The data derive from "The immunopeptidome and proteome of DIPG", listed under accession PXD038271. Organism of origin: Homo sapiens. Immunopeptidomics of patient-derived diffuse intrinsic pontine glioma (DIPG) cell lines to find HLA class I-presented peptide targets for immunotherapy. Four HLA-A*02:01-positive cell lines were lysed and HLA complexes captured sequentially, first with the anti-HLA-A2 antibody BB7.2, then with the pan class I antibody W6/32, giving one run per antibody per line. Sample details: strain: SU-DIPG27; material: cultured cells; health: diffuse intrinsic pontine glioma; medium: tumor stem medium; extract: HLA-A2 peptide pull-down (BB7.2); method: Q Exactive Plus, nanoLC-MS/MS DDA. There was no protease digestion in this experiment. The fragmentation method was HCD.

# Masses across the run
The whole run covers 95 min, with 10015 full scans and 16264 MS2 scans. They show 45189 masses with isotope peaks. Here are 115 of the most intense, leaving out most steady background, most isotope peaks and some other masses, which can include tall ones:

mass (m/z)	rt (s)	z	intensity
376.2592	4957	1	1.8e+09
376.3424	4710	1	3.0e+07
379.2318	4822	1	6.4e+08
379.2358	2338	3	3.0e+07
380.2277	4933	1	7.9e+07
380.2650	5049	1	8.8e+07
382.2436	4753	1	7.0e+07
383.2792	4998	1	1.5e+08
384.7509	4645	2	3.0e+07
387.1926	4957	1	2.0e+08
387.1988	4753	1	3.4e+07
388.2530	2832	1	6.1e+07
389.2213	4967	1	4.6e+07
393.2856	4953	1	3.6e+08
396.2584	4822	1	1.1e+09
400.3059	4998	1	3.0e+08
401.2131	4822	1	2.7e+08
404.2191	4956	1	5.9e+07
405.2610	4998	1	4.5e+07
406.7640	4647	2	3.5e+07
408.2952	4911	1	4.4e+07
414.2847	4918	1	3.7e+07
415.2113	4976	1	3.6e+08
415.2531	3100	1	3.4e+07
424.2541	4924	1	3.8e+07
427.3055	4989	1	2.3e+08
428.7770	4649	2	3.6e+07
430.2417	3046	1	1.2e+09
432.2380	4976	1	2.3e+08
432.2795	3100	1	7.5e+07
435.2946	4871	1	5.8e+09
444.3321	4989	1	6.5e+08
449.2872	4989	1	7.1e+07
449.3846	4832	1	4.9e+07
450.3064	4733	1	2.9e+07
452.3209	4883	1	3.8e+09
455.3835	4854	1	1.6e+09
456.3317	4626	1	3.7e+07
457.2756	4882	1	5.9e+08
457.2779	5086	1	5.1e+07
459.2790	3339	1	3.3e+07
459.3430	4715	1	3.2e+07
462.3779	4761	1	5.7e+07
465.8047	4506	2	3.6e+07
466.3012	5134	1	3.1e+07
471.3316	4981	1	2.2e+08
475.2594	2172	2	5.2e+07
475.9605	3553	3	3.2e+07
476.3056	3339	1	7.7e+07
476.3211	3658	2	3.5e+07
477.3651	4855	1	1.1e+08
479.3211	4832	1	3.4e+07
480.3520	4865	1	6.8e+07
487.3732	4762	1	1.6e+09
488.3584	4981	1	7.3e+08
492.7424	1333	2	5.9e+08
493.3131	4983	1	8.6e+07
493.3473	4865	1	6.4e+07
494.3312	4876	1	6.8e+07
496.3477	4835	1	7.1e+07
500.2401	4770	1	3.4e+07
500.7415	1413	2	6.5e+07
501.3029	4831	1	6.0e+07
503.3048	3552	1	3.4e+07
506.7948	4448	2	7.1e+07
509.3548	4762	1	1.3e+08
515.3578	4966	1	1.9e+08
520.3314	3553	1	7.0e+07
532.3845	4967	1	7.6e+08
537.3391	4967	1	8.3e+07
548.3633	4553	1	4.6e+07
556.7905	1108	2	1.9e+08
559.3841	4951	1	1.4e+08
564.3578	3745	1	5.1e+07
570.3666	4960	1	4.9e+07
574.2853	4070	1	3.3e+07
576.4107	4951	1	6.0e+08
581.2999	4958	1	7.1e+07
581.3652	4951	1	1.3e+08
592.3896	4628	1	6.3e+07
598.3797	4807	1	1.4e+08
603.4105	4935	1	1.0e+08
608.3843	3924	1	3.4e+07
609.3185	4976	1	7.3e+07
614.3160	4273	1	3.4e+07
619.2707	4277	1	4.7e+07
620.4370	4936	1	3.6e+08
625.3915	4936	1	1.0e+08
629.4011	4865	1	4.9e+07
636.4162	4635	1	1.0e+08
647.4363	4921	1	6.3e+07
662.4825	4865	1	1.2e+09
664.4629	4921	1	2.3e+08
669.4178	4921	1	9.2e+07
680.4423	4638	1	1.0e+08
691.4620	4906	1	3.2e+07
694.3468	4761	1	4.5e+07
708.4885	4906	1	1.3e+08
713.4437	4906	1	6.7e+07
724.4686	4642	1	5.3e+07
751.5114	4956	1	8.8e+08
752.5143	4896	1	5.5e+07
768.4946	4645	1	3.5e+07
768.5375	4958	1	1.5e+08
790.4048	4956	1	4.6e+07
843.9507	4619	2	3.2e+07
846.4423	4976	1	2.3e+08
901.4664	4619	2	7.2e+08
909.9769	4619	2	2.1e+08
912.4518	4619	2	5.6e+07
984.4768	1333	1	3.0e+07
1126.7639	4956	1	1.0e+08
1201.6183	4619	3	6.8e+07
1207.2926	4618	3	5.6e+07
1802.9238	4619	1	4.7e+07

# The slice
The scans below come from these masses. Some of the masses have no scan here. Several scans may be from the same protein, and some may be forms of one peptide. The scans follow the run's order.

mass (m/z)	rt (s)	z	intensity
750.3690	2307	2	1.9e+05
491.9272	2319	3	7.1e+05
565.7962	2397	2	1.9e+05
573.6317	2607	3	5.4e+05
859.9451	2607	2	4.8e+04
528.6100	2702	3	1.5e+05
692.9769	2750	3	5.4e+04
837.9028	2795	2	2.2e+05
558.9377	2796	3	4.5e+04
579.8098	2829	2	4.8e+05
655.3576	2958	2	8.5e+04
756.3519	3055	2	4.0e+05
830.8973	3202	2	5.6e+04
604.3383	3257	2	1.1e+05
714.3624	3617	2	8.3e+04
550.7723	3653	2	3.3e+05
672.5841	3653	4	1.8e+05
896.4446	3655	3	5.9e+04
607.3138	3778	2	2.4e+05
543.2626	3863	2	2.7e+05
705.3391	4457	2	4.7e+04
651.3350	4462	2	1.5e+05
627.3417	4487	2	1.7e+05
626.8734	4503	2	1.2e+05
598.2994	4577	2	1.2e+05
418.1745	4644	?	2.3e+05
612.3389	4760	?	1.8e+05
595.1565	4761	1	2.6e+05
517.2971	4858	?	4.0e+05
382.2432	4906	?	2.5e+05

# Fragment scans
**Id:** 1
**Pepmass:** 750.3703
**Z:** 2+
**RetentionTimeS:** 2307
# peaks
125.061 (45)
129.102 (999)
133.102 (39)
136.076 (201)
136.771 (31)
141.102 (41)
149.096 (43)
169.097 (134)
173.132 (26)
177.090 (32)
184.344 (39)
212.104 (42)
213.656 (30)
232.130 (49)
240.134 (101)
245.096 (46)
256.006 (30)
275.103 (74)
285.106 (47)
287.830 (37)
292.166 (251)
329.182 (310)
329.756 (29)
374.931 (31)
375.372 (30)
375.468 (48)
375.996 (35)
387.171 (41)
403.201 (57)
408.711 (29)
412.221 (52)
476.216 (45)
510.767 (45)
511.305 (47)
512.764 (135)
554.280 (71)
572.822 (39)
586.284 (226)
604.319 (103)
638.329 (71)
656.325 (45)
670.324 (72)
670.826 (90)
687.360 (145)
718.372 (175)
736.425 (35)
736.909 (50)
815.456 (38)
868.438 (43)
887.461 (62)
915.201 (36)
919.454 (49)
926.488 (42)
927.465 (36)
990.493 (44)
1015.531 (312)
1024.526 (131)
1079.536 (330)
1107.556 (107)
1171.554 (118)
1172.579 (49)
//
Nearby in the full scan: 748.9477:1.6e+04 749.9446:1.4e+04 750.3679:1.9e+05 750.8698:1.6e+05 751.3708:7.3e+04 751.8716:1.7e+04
Shortlist: {"[Acetyl]-SYKPNLAAHM[Oxidation]PAAA": "99%"}
Fragment annotation: 1079.536 is y11 | 1015.531 is y11-CH4SO | 329.182 is y4 | 586.284 is b10++ | 136.076 is Y immonium | 718.372 is parent-CH4SO++ | 512.764 is b9++ | 1024.526 is b9 | 1171.554 is b10 | 1107.556 is b10-CH4SO | 604.319 is y12++ | 240.134 is internal PAA | 670.826 is b12++ iso1 | 275.103 is b2-H2O | 670.324 is b12++ | 887.461 is b8 | 403.201 is b3-H2O | 412.221 is y5-CH4SO | 232.130 is y3 | 476.216 is y5 | 868.438 is y9 | 387.171 is internal M[Oxidation]PAA | 408.711 is b7++

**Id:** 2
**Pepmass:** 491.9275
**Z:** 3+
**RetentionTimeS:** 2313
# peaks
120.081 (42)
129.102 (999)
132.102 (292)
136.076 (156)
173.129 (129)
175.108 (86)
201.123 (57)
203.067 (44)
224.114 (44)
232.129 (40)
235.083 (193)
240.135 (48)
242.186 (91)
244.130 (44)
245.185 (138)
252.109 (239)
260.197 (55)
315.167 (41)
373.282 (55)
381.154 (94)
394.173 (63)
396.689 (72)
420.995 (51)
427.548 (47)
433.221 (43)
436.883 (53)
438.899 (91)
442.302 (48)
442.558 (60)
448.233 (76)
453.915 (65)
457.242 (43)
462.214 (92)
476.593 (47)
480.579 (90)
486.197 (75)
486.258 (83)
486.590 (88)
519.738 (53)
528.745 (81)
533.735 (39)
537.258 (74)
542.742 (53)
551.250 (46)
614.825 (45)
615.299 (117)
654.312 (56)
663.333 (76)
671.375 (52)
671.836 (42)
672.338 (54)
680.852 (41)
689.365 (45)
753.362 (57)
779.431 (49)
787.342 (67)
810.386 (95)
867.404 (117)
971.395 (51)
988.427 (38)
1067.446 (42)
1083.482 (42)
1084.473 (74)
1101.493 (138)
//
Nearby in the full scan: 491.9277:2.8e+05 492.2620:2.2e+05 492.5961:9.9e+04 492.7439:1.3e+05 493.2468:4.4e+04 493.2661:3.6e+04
Shortlist: {"NHEKYDNSLKII": "99%"}
Fragment annotation: 132.102 is y1 | 252.109 is b2 | 235.083 is b2-NH3 | 136.076 is Y immonium | 245.185 is y2 | 1101.493 is b9 | 615.299 is b10++ | 381.154 is b3 | 486.590 is parent-NH3+++ iso1 | 486.258 is parent-NH3+++ | 663.333 is b11-NH3++ | 486.197 is b8-NH3++ | 1084.473 is b9-NH3 | 787.342 is b6 | 453.915 is y11+++ | 394.173 is b6++ | 654.312 is b5-H2O | 373.282 is y3 | 672.338 is b11++ iso1 | 542.742 is b9-NH3++ | 671.375 is y11-H2O++ | 971.395 is b8-NH3 | 442.302 is internal SLKI | 551.250 is b9++ | 224.114 is a2 | 671.836 is b11++ | 1083.482 is b9-H2O | 315.167 is internal NSL | 988.427 is b8

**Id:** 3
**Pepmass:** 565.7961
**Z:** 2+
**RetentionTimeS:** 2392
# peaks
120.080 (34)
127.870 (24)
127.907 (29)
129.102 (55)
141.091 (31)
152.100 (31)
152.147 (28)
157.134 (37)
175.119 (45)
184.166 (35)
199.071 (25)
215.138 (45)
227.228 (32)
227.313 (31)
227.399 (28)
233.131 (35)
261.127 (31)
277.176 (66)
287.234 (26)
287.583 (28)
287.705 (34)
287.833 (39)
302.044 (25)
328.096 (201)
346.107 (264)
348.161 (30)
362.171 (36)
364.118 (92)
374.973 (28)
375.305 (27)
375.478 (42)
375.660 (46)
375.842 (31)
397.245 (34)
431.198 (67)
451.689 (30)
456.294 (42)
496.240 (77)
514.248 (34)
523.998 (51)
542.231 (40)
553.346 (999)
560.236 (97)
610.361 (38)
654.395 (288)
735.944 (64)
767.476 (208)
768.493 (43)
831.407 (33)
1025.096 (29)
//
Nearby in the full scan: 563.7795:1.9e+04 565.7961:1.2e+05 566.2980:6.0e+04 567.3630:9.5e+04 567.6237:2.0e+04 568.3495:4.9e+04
Shortlist: {"ESM[Oxidation]LTPPIAR": "99%"}
Fragment annotation: 553.346 is y5 | 654.395 is y6 | 346.107 is b3-H2O | 767.476 is y7 | 560.236 is b5-H2O | 364.118 is b3 | 277.176 is y5++ | 215.138 is internal LT | 175.119 is y1 | 456.294 is y4 | 233.131 is internal M[Oxidation]L-CO | 514.248 is b5-CH4SO | 261.127 is internal M[Oxidation]L | 348.161 is internal SM[Oxidation]L | 199.071 is b2-H2O

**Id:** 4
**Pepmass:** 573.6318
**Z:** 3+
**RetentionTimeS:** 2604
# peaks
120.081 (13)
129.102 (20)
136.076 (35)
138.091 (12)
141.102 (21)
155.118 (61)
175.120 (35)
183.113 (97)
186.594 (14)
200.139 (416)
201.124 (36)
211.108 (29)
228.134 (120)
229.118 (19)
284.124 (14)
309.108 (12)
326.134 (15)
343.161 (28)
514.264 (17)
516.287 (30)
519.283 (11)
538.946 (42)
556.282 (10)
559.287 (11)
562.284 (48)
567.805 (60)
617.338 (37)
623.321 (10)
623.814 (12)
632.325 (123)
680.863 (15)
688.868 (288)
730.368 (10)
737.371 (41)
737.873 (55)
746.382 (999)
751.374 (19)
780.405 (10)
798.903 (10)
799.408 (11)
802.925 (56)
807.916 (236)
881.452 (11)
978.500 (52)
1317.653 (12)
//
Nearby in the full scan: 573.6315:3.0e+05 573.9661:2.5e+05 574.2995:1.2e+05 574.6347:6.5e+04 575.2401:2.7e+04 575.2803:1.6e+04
Shortlist: {"NLDIERPTYTNLNR": "99%"}
Fragment annotation: 746.382 is y12++ | 200.139 is a2 | 688.868 is y11++ | 632.325 is y10++ | 228.134 is b2 | 567.805 is y9++ | 802.925 is y13++ | 737.873 is y12-NH3++ | 978.500 is y8 | 737.371 is y12-H2O++ | 617.338 is y5 | 201.124 is internal LD-CO | 136.076 is Y immonium | 175.120 is y1 | 516.287 is y4 | 211.108 is b2-NH3 | 343.161 is b3 | 229.118 is internal LD | 514.264 is internal DIER | 326.134 is b3-NH3 | 623.814 is y10-NH3++ | 1317.653 is b11 | 559.287 is y9-NH3++ | 881.452 is y7 | 623.321 is y10-H2O++ | 780.405 is y6

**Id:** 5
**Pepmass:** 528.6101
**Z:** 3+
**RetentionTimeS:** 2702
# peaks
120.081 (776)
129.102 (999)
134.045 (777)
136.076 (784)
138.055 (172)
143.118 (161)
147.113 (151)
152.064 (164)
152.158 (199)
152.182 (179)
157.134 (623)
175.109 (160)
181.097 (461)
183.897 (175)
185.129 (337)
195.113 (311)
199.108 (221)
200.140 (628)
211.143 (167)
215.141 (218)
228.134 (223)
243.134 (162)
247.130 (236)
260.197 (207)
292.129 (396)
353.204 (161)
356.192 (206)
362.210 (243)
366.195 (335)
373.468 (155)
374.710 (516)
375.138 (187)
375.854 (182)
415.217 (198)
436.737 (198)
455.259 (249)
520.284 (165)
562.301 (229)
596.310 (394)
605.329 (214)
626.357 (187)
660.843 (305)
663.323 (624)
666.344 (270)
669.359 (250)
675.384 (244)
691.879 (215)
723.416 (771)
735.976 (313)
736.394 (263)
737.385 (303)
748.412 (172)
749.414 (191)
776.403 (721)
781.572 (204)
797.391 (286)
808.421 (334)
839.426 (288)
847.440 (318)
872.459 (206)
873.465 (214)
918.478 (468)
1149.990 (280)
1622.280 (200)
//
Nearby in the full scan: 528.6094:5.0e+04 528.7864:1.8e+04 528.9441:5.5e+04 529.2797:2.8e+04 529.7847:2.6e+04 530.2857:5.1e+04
Shortlist: {"SNTRFGIAAKYQID": "99%"}
Fragment annotation: 136.076 is Y immonium | 134.045 is y1 | 120.081 is F immonium | 776.403 is b7 | 663.323 is b6 | 918.478 is b9 | 596.310 is b11-H2O++ | 808.421 is y7 | 847.440 is b8 | 660.843 is b12-NH3++ | 737.385 is y6 | 666.344 is y5 | 669.359 is b12++ | 247.130 is y2 | 691.879 is y12++ | 605.329 is b11++ | 415.217 is b8-H2O++ | 748.412 is a7

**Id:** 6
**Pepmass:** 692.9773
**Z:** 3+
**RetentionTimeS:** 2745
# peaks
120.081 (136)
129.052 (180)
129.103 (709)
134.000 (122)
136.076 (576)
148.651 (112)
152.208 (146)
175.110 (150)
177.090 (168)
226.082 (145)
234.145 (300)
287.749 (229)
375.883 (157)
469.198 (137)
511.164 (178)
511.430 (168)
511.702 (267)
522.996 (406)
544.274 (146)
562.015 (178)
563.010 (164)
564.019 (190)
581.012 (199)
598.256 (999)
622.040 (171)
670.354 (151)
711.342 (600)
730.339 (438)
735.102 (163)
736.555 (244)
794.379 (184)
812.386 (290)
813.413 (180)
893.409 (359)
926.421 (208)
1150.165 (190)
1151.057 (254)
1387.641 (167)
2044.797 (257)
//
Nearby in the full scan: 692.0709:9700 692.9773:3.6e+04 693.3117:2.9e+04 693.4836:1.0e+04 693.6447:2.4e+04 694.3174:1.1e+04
Shortlist: {"RNPDDITNEEYGEFYKS": "99%"}
Fragment annotation: 598.256 is b5 | 711.342 is b6 | 136.076 is Y immonium | 730.339 is y6 | 893.409 is y7 | 234.145 is y2 | 812.386 is b7 | 926.421 is b8 | 794.379 is b7-H2O | 544.274 is y4 | 120.081 is F immonium

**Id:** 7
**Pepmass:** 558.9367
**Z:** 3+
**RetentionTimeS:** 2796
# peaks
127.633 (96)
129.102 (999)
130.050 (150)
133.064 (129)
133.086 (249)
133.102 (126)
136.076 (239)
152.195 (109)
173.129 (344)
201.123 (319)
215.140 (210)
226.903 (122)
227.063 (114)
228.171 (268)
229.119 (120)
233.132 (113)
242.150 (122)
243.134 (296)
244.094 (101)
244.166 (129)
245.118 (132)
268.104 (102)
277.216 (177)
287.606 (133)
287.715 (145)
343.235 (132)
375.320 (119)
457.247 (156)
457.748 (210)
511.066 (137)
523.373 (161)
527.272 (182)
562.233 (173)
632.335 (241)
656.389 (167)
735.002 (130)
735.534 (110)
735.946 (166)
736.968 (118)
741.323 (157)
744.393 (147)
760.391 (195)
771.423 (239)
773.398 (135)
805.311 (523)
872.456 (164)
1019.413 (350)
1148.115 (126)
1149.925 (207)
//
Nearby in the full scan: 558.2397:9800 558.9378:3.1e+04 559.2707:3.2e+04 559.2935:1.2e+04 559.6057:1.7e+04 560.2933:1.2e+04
Shortlist: {"[Acetyl]-SREM[Oxidation]QDVDLAEVKP": "99%"}
Fragment annotation: 805.311 is b6 | 1019.413 is b8 | 771.423 is y7 | 562.233 is b4 | 656.389 is y6 | 130.050 is b1 | 773.398 is y13++ | 343.235 is y3 | 244.166 is y2

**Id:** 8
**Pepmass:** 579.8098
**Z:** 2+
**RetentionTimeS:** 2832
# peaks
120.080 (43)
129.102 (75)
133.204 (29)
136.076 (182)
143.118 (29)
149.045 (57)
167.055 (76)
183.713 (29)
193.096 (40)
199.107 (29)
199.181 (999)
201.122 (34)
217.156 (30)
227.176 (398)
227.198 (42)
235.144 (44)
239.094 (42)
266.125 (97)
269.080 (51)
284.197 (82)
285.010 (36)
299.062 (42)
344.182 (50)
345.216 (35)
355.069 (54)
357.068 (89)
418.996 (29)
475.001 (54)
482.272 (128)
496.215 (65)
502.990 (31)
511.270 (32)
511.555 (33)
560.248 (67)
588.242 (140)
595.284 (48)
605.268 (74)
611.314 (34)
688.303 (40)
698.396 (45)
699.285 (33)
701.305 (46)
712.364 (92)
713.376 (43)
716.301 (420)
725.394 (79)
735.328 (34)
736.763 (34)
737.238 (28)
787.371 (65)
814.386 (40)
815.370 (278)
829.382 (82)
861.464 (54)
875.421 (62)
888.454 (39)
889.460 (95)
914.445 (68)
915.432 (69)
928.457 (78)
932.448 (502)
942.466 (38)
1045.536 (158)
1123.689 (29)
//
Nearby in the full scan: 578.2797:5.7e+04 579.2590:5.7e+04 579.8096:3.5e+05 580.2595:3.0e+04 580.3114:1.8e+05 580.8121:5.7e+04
Shortlist: {"ILGYTEHQVV": "99%"}
Fragment annotation: 199.181 is a2 | 932.448 is y8 | 227.176 is b2 | 136.076 is Y immonium | 1045.536 is y9 | 482.272 is y4 | 266.125 is internal HQ | 712.364 is y6 | 284.197 is b3 | 915.432 is y8-NH3 | 914.445 is y8-H2O | 496.215 is internal TEHQ | 875.421 is y7 | 942.466 is b8 | 345.216 is y3 | 611.314 is y5 | 217.156 is y2

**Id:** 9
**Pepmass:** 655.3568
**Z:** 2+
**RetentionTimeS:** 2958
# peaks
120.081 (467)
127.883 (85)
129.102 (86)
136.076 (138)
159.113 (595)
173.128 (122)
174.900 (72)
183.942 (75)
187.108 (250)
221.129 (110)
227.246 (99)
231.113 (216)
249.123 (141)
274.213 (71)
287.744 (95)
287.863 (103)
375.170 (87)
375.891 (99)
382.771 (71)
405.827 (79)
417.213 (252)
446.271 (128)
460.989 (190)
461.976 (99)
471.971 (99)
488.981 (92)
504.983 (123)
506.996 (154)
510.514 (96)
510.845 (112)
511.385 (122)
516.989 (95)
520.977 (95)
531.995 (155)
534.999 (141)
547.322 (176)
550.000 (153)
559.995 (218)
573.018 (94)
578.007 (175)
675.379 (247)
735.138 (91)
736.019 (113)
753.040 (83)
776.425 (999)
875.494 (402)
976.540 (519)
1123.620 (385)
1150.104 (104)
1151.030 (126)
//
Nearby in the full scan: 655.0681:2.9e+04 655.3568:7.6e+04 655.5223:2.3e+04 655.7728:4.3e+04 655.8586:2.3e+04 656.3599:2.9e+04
Shortlist: {"SVFTVTQTGITR": "99%"}
Fragment annotation: 776.425 is y7 | 159.113 is a2 | 976.540 is y9 | 120.081 is F immonium | 875.494 is y8 | 1123.620 is y10 | 417.213 is b4-H2O | 187.108 is b2 | 675.379 is y6 | 231.113 is internal FT-H2O | 547.322 is y5 | 249.123 is internal FT | 446.271 is y4 | 221.129 is internal FT-CO

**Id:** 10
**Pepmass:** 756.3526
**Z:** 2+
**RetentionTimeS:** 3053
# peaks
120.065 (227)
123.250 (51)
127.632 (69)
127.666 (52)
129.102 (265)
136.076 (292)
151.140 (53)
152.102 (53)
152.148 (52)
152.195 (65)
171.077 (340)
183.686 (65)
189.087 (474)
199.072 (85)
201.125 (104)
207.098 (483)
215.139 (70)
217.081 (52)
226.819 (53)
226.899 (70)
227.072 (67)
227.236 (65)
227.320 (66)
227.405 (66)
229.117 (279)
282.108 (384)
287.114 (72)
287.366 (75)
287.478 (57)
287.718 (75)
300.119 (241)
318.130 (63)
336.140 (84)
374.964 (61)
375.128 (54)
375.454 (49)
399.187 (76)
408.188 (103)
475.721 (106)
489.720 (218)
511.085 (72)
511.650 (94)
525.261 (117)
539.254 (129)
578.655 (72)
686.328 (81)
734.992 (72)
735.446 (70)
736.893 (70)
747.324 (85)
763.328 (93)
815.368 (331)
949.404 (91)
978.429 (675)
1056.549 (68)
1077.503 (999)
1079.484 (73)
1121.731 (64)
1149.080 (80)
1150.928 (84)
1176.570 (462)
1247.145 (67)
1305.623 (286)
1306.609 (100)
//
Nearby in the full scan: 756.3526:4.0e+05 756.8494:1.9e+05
Shortlist: {"KWGDAGAEYVVEST": "99%"}
Fragment annotation: 1077.503 is b10 | 978.429 is b9 | 207.098 is y2 | 189.087 is y2-H2O | 1176.570 is b11 | 815.368 is b8 | 136.076 is Y immonium | 1305.623 is b12 | 229.117 is internal VE | 120.065 is y1 | 489.720 is b9++ | 539.254 is b10++ | 201.125 is internal VE-CO | 408.188 is b8++ | 199.072 is internal ES-H2O | 336.140 is y3 | 686.328 is b7 | 399.187 is b8-H2O++ | 318.130 is y3-H2O | 217.081 is internal ES

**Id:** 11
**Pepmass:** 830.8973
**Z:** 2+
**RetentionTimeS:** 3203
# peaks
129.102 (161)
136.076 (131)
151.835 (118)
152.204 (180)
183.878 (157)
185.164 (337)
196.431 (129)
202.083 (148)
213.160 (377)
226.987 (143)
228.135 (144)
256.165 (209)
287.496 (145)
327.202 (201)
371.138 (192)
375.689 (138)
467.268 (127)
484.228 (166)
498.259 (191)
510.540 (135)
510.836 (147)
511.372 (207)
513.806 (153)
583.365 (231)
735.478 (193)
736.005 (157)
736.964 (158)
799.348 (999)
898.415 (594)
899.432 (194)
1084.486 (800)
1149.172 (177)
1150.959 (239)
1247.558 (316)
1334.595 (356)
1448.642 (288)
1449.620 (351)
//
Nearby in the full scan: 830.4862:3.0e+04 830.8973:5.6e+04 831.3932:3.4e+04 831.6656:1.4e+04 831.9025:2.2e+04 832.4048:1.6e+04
Shortlist: no peptide assigned

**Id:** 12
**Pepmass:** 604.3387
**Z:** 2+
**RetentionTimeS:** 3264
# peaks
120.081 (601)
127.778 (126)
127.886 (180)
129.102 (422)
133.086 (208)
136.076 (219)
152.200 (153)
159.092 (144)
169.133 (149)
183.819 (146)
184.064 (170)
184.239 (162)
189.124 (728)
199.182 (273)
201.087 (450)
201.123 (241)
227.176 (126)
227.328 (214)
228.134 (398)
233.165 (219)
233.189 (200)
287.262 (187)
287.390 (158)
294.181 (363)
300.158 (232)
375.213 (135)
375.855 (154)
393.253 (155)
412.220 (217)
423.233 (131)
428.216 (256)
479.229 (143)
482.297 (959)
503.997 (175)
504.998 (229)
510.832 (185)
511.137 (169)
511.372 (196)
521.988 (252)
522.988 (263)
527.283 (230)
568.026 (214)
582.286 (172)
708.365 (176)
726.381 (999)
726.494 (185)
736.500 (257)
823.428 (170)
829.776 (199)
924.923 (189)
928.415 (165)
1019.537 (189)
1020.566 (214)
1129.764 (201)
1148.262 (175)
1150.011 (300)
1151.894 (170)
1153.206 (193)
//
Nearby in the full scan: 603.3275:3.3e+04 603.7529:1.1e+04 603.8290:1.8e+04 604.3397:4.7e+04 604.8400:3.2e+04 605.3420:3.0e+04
Shortlist: {"AEVQVQAPPVVA": "99%"}
Fragment annotation: 726.381 is b7 | 482.297 is y5 | 189.124 is y2 | 201.087 is b2 | 294.181 is internal PPV | 428.216 is b4 | 300.158 is b3 | 527.283 is b5 | 708.365 is b7-H2O | 823.428 is b8 | 393.253 is internal PPVV

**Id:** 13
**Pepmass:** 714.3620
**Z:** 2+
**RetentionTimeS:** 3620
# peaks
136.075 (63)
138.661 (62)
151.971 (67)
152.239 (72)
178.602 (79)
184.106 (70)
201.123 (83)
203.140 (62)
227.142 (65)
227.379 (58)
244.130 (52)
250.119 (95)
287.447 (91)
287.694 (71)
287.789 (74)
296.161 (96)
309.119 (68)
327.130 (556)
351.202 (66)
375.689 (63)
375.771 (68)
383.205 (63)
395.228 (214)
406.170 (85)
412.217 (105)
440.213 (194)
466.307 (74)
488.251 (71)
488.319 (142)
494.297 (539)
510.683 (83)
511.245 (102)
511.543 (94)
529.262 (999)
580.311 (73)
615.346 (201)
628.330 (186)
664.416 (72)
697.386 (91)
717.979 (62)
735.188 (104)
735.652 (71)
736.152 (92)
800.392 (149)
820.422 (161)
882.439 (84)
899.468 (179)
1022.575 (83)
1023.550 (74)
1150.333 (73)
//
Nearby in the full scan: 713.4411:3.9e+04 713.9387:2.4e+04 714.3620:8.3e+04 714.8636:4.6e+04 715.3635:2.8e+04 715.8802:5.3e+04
Shortlist: {"NYQPPTVVPGGDLA": "90%"}
Fragment annotation: 529.262 is y6 | 327.130 is internal PGGD | 494.297 is internal PPTVV | 395.228 is internal PPTV | 440.213 is internal PGGDL | 628.330 is y7 | 899.468 is b8 | 800.392 is b7 | 511.245 is y6-H2O | 296.161 is internal PPT | 250.119 is a2 | 406.170 is b3 | 882.439 is b8-NH3 | 136.075 is Y immonium | 203.140 is y2

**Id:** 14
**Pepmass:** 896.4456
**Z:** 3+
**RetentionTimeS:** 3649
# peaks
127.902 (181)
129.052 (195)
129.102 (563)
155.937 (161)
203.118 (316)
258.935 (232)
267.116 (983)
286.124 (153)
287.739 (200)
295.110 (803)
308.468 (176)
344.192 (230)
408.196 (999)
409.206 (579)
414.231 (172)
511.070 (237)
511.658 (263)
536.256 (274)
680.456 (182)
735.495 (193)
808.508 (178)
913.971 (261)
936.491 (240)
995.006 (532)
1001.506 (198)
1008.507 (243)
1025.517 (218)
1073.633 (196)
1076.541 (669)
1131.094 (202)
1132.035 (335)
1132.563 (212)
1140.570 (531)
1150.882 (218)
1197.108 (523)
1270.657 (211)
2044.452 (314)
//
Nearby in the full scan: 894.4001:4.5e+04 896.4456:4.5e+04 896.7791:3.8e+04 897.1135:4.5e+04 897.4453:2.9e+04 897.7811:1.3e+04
Shortlist: {"M[Oxidation]FLQYYLNEQGDRVYTLKKFD": "90%"}
Fragment annotation: 408.196 is b3 | 267.116 is a2 | 295.110 is b2 | 1076.541 is y17++ | 409.206 is y3 | 995.006 is y16++ | 1140.570 is y18++ | 1197.108 is y19++ | 536.256 is b4 | 1025.517 is b8-CH4SO | 1270.657 is y20++

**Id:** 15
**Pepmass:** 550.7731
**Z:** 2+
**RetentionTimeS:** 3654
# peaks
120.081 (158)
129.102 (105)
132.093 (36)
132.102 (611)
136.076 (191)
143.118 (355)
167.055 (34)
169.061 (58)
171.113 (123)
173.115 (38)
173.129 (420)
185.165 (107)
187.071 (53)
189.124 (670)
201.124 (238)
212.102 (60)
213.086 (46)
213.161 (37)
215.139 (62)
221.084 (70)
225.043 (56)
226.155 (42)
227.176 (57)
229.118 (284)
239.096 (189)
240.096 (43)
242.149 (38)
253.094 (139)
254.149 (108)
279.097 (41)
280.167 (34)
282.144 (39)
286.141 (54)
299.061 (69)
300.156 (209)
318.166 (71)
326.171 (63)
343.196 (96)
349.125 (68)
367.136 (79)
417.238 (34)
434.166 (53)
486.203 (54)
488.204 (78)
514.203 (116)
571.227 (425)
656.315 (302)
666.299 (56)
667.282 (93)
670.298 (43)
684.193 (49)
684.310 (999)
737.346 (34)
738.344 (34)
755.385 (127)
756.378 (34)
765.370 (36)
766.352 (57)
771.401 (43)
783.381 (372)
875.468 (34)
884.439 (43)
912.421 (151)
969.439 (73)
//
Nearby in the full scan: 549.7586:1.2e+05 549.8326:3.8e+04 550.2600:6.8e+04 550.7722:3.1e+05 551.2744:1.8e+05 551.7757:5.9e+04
Shortlist: {"HDNFGIVEGL": "99%"}
Fragment annotation: 684.310 is b6 | 189.124 is y2 | 132.102 is y1 | 571.227 is b5 | 783.381 is b7 | 656.315 is a6 | 229.118 is internal VE | 201.124 is internal VE-CO | 300.156 is y3-H2O | 120.081 is F immonium | 912.421 is b8 | 253.094 is b2 | 755.385 is a7 | 171.113 is y2-H2O | 514.203 is b4 | 185.165 is internal IV-CO | 667.282 is b6-NH3 | 367.136 is b3 | 969.439 is b9 | 318.166 is y3 | 349.125 is b3-H2O | 169.061 is internal EG-H2O | 766.352 is b7-NH3 | 666.299 is b6-H2O | 286.141 is internal VEG | 434.166 is internal DNFG | 187.071 is internal EG | 213.161 is internal IV | 765.370 is b7-H2O | 417.238 is y4

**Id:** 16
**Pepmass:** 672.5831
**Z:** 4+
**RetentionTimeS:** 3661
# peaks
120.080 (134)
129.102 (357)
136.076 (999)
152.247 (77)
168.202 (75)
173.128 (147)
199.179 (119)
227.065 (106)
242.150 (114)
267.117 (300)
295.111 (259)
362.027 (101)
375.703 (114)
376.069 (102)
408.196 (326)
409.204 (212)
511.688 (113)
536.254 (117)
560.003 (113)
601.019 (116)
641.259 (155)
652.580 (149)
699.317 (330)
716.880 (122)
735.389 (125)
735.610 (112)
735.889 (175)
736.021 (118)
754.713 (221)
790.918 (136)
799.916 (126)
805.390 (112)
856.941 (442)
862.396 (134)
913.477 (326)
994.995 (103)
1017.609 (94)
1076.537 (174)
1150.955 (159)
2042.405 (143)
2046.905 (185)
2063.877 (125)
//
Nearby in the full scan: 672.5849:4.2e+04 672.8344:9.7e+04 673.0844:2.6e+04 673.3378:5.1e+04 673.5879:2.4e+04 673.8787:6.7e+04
The same neutral mass as scan 14, at another charge and at about the same time. The peaks in common include scan 14's b2, b3, b4, y3, y16++ and y17++.
Shortlist: {"M[Oxidation]FLQYYLNEQGDRVYTLKKFD": "90%"}
Fragment annotation: 136.076 is Y immonium | 856.941 is y14++ | 699.317 is b5 | 408.196 is b3 | 913.477 is y15++ | 267.117 is a2 | 295.111 is b2 | 409.204 is y3 | 735.889 is y12++ iso1 | 1076.537 is y17++ | 790.918 is y13-H2O++ | 862.396 is b6 | 120.080 is F immonium | 799.916 is y13++ | 735.389 is y12++ | 536.254 is b4 | 242.150 is internal LQ | 994.995 is y16++

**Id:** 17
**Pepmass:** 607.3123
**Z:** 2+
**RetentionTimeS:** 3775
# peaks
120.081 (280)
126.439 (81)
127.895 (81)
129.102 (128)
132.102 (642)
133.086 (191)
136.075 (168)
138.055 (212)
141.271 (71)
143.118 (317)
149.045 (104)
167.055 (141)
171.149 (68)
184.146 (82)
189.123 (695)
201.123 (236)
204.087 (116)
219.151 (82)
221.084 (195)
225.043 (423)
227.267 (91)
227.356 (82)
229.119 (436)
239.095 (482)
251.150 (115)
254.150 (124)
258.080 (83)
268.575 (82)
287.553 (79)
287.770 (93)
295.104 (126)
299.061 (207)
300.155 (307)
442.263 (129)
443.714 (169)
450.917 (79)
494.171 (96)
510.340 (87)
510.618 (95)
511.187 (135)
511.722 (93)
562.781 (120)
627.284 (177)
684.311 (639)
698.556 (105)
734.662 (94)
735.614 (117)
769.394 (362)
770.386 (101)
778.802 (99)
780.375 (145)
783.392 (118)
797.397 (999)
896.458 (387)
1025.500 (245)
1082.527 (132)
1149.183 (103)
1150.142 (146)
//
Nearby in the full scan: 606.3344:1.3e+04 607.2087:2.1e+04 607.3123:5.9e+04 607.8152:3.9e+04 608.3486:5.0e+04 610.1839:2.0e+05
Against scan 15, this peptide measures about 113.08 Da heavier. The peaks in common include that scan's y1 and y2. Shifted by that mass: that scan's b4 to 627.284 (b5 here), b5 to 684.311 (b6 here), b6 to 797.397 (b7 here), b7 to 896.458 (b8 here), b8 to 1025.500 (b9 here).
Shortlist: {"IHDNFGIVEGL": "99%"}
Fragment annotation: 797.397 is b7 | 189.123 is y2 | 132.102 is y1 | 684.311 is b6 | 229.119 is internal VE | 896.458 is b8 | 769.394 is a7 | 300.155 is y3-H2O | 120.081 is F immonium | 1025.500 is b9 | 201.123 is internal VE-CO | 627.284 is b5 | 780.375 is b7-NH3 | 1082.527 is b10 | 251.150 is b2

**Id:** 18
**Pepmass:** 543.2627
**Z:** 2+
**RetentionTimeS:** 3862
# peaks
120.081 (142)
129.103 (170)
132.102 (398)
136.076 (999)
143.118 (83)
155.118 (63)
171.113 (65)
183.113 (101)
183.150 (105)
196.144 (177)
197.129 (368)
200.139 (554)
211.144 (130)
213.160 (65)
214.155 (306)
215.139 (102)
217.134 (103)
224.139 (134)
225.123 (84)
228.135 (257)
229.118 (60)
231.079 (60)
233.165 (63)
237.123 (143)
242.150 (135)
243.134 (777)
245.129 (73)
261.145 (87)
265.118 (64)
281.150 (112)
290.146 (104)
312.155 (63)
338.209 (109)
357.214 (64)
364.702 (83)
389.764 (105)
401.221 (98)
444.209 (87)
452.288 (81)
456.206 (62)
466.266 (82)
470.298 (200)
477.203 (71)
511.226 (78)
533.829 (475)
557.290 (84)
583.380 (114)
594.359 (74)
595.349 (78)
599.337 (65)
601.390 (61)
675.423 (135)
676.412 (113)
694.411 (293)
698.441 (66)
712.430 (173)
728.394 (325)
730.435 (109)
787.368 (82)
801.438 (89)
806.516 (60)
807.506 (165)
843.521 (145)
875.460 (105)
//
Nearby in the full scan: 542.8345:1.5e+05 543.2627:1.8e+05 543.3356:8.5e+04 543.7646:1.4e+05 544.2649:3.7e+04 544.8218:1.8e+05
Shortlist: {"NLDTLM[Oxidation]TYV": "98%"}
Fragment annotation: 136.076 is Y immonium | 200.139 is a2 | 228.135 is b2 | 281.150 is y2 | 444.209 is b4 | 557.290 is b5 | 787.368 is b7-H2O | 511.226 is y4-H2O | 477.203 is internal DTLM[Oxidation]

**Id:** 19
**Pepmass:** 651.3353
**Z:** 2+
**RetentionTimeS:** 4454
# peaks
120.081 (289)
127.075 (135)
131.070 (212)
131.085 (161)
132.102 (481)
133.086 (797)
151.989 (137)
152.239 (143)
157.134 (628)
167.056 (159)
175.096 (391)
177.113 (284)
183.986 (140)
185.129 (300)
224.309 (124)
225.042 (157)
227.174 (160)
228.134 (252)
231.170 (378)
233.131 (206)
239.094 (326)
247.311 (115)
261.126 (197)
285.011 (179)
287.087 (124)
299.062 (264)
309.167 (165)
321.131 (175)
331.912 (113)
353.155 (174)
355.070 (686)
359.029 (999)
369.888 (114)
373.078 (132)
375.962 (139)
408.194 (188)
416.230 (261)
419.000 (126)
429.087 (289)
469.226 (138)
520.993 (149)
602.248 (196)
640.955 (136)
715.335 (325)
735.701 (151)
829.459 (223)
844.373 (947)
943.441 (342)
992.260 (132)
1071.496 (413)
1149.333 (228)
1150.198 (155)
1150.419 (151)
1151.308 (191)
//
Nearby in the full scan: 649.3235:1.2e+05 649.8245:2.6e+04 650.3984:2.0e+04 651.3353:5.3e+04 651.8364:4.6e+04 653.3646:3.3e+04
Shortlist: {"YPDPELEVQVL": "99%"}
Fragment annotation: 844.373 is b7 | 132.102 is y1 | 1071.496 is b9 | 231.170 is y2 | 943.441 is b8 | 715.335 is b6 | 829.459 is y7 | 233.131 is a2 | 261.126 is b2 | 602.248 is b5 | 469.226 is internal PELE

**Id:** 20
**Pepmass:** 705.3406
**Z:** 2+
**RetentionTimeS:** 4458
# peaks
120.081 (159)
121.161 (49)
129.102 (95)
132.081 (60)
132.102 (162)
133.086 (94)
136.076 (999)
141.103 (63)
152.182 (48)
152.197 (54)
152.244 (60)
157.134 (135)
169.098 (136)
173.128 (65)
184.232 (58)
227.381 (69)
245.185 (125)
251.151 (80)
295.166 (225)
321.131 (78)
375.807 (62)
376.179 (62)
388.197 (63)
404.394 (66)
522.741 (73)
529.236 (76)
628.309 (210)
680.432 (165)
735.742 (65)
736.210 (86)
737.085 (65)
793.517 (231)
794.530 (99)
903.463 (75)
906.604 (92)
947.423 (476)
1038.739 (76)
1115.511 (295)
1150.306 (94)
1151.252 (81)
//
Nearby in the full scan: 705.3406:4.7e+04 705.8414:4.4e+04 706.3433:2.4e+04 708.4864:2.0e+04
Shortlist: {"HLYDVFGDPAYL": "99%"}
Fragment annotation: 136.076 is Y immonium | 947.423 is b8 | 1115.511 is b10 | 295.166 is y2 | 628.309 is b5 | 132.102 is y1 | 120.081 is F immonium | 169.098 is internal PA | 251.151 is b2 | 529.236 is b4 | 522.741 is b9++ | 141.103 is internal PA-CO | 388.197 is b6++

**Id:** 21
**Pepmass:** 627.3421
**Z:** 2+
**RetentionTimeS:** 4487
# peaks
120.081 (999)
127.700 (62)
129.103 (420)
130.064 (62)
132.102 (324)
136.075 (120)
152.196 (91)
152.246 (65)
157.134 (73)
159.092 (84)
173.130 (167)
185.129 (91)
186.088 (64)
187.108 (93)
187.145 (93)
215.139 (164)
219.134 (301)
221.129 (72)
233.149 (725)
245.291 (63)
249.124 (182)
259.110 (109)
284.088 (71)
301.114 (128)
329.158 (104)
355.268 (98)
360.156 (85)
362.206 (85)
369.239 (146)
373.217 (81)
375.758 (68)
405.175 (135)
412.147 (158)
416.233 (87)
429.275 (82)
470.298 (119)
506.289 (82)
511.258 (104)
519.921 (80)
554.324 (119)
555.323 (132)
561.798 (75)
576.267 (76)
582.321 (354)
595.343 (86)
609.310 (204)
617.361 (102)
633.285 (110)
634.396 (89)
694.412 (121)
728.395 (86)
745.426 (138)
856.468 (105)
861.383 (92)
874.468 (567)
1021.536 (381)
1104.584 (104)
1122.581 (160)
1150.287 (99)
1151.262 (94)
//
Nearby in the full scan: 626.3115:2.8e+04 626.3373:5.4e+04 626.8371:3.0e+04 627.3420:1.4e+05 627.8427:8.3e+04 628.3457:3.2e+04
Shortlist: {"KLLDFQEFTL": "99%"}
Fragment annotation: 120.081 is F immonium | 233.149 is y2 | 874.468 is b7 | 1021.536 is b8 | 132.102 is y1 | 249.124 is internal FT | 215.139 is y2-H2O | 1122.581 is b9 | 745.426 is b6 | 405.175 is internal FQE | 470.298 is b4 | 856.468 is b7-H2O | 1104.584 is b9-H2O | 617.361 is b5 | 355.268 is b3 | 728.395 is b6-NH3 | 362.206 is y3-H2O | 373.217 is b6++ | 561.798 is b9++ | 221.129 is internal FT-CO

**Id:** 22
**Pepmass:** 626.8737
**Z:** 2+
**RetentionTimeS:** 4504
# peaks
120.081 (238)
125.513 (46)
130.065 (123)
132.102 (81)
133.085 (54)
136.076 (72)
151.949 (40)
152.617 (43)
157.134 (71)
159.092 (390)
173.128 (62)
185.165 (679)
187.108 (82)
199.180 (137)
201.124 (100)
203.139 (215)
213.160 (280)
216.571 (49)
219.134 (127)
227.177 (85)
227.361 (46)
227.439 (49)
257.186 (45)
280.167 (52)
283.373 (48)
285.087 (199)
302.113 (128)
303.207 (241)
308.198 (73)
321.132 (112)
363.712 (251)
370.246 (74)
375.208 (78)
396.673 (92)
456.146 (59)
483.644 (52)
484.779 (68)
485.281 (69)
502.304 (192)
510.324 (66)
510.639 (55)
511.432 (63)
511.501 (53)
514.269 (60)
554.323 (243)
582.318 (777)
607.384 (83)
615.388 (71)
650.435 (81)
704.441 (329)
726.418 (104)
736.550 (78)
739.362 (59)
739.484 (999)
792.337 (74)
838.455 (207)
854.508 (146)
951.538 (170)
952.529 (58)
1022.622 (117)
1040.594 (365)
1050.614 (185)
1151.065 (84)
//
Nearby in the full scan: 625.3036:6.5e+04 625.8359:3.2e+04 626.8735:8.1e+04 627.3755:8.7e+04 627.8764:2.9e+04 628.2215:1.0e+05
Shortlist: {"LVWDPARLVLA": "99%"}
Fragment annotation: 739.484 is y7 | 185.165 is a2 | 159.092 is W immonium | 1040.594 is y9 | 213.160 is b2 | 203.139 is y2 | 838.455 is b7 | 1050.614 is b9 | 951.538 is b8 | 854.508 is y8 | 1022.622 is a9 | 650.435 is internal PARLVL | 370.246 is y7++ | 514.269 is b4

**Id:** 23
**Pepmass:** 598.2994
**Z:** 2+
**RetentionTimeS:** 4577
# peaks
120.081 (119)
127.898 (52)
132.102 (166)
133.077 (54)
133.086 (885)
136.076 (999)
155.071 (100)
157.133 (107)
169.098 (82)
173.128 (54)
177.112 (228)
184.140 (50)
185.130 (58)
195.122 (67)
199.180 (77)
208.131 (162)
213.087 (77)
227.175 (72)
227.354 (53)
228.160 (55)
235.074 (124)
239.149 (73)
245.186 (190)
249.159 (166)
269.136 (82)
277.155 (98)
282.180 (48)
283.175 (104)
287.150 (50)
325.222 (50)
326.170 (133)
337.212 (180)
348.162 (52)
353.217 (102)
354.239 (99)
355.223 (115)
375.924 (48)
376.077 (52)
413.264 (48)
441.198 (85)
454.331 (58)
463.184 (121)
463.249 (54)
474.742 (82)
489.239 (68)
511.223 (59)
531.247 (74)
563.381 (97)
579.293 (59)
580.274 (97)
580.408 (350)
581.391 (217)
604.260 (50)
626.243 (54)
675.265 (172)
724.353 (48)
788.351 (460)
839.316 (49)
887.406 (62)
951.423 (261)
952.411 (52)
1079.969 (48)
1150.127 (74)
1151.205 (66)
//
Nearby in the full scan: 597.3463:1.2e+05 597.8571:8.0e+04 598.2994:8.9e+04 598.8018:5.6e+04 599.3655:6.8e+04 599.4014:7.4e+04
Shortlist: {"SM[Oxidation]IDPDIYLL": "99%"}
Fragment annotation: 136.076 is Y immonium | 788.351 is b7 | 951.423 is b8 | 245.186 is y2 | 675.265 is b6 | 132.102 is y1 | 326.170 is internal IDP | 235.074 is b2 | 463.184 is b4 | 441.198 is internal IDPD | 227.175 is y2-H2O | 348.162 is b3 | 724.353 is b7-CH4SO

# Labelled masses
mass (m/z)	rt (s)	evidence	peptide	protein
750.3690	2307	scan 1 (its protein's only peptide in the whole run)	[Acetyl]-SYKPNLAAHM[Oxidation]PAAA	CDK2AP1 (rests on one peptide)
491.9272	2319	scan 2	NHEKYDNSLKII	GAPDH
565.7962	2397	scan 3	ESM[Oxidation]LTPPIAR	FANCD2
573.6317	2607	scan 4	NLDIERPTYTNLNR	TUBA1B (or a close relative)
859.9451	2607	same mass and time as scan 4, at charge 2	NLDIERPTYTNLNR	TUBA1B (or a close relative)
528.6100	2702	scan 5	SNTRFGIAAKYQID	VDAC1
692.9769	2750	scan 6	RNPDDITNEEYGEFYKS	HSP90AA1
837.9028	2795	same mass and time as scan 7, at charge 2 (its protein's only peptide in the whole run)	[Acetyl]-SREM[Oxidation]QDVDLAEVKP	NDRG1 (rests on one peptide)
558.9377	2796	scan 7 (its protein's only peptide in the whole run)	[Acetyl]-SREM[Oxidation]QDVDLAEVKP	NDRG1 (rests on one peptide)
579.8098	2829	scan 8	ILGYTEHQVV	GAPDH
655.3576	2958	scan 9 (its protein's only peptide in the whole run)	SVFTVTQTGITR	PCDH15 (rests on one peptide)
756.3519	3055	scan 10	KWGDAGAEYVVEST	GAPDH
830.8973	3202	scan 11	unlabelled	-
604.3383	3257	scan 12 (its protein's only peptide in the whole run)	AEVQVQAPPVVA	OXA1L (rests on one peptide)
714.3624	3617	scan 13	NYQPPTVVPGGDLA	TUBA1B (or a close relative)
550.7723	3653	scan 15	HDNFGIVEGL	GAPDH
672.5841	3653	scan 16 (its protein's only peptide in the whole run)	M[Oxidation]FLQYYLNEQGDRVYTLKKFD	NOP10 (rests on one peptide)
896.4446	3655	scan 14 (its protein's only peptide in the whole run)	M[Oxidation]FLQYYLNEQGDRVYTLKKFD	NOP10 (rests on one peptide)
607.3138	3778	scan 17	IHDNFGIVEGL	GAPDH
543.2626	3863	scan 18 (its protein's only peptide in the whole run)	NLDTLM[Oxidation]TYV	NLGN4X (rests on one peptide)
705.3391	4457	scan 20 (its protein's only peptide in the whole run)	HLYDVFGDPAYL	LANCL1 (rests on one peptide)
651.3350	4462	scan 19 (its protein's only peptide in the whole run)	YPDPELEVQVL	TRAF4 (rests on one peptide)
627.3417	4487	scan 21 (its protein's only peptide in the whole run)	KLLDFQEFTL	EXOG (rests on one peptide)
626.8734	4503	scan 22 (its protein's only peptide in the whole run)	LVWDPARLVLA	GABRA2 (rests on one peptide)
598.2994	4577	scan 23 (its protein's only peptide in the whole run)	SM[Oxidation]IDPDIYLL	UBR3 (rests on one peptide)
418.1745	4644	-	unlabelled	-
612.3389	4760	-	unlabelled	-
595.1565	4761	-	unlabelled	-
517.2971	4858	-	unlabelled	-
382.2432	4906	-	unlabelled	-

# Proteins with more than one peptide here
- Scans 2, 8, 10, 15 and 17: 5 peptides of Glyceraldehyde-3-phosphate dehydrogenase (GAPDH, P04406). These scans cover residues 86-99, 136-147, 164-174 and 273-282 of its 335 residues.
- Scans 4 and 13: 2 peptides of Tubulin alpha-1B chain (TUBA1B, P68363). These scans cover residues 216-229 and 356-369 of its 451 residues. Each could also come from a close relative.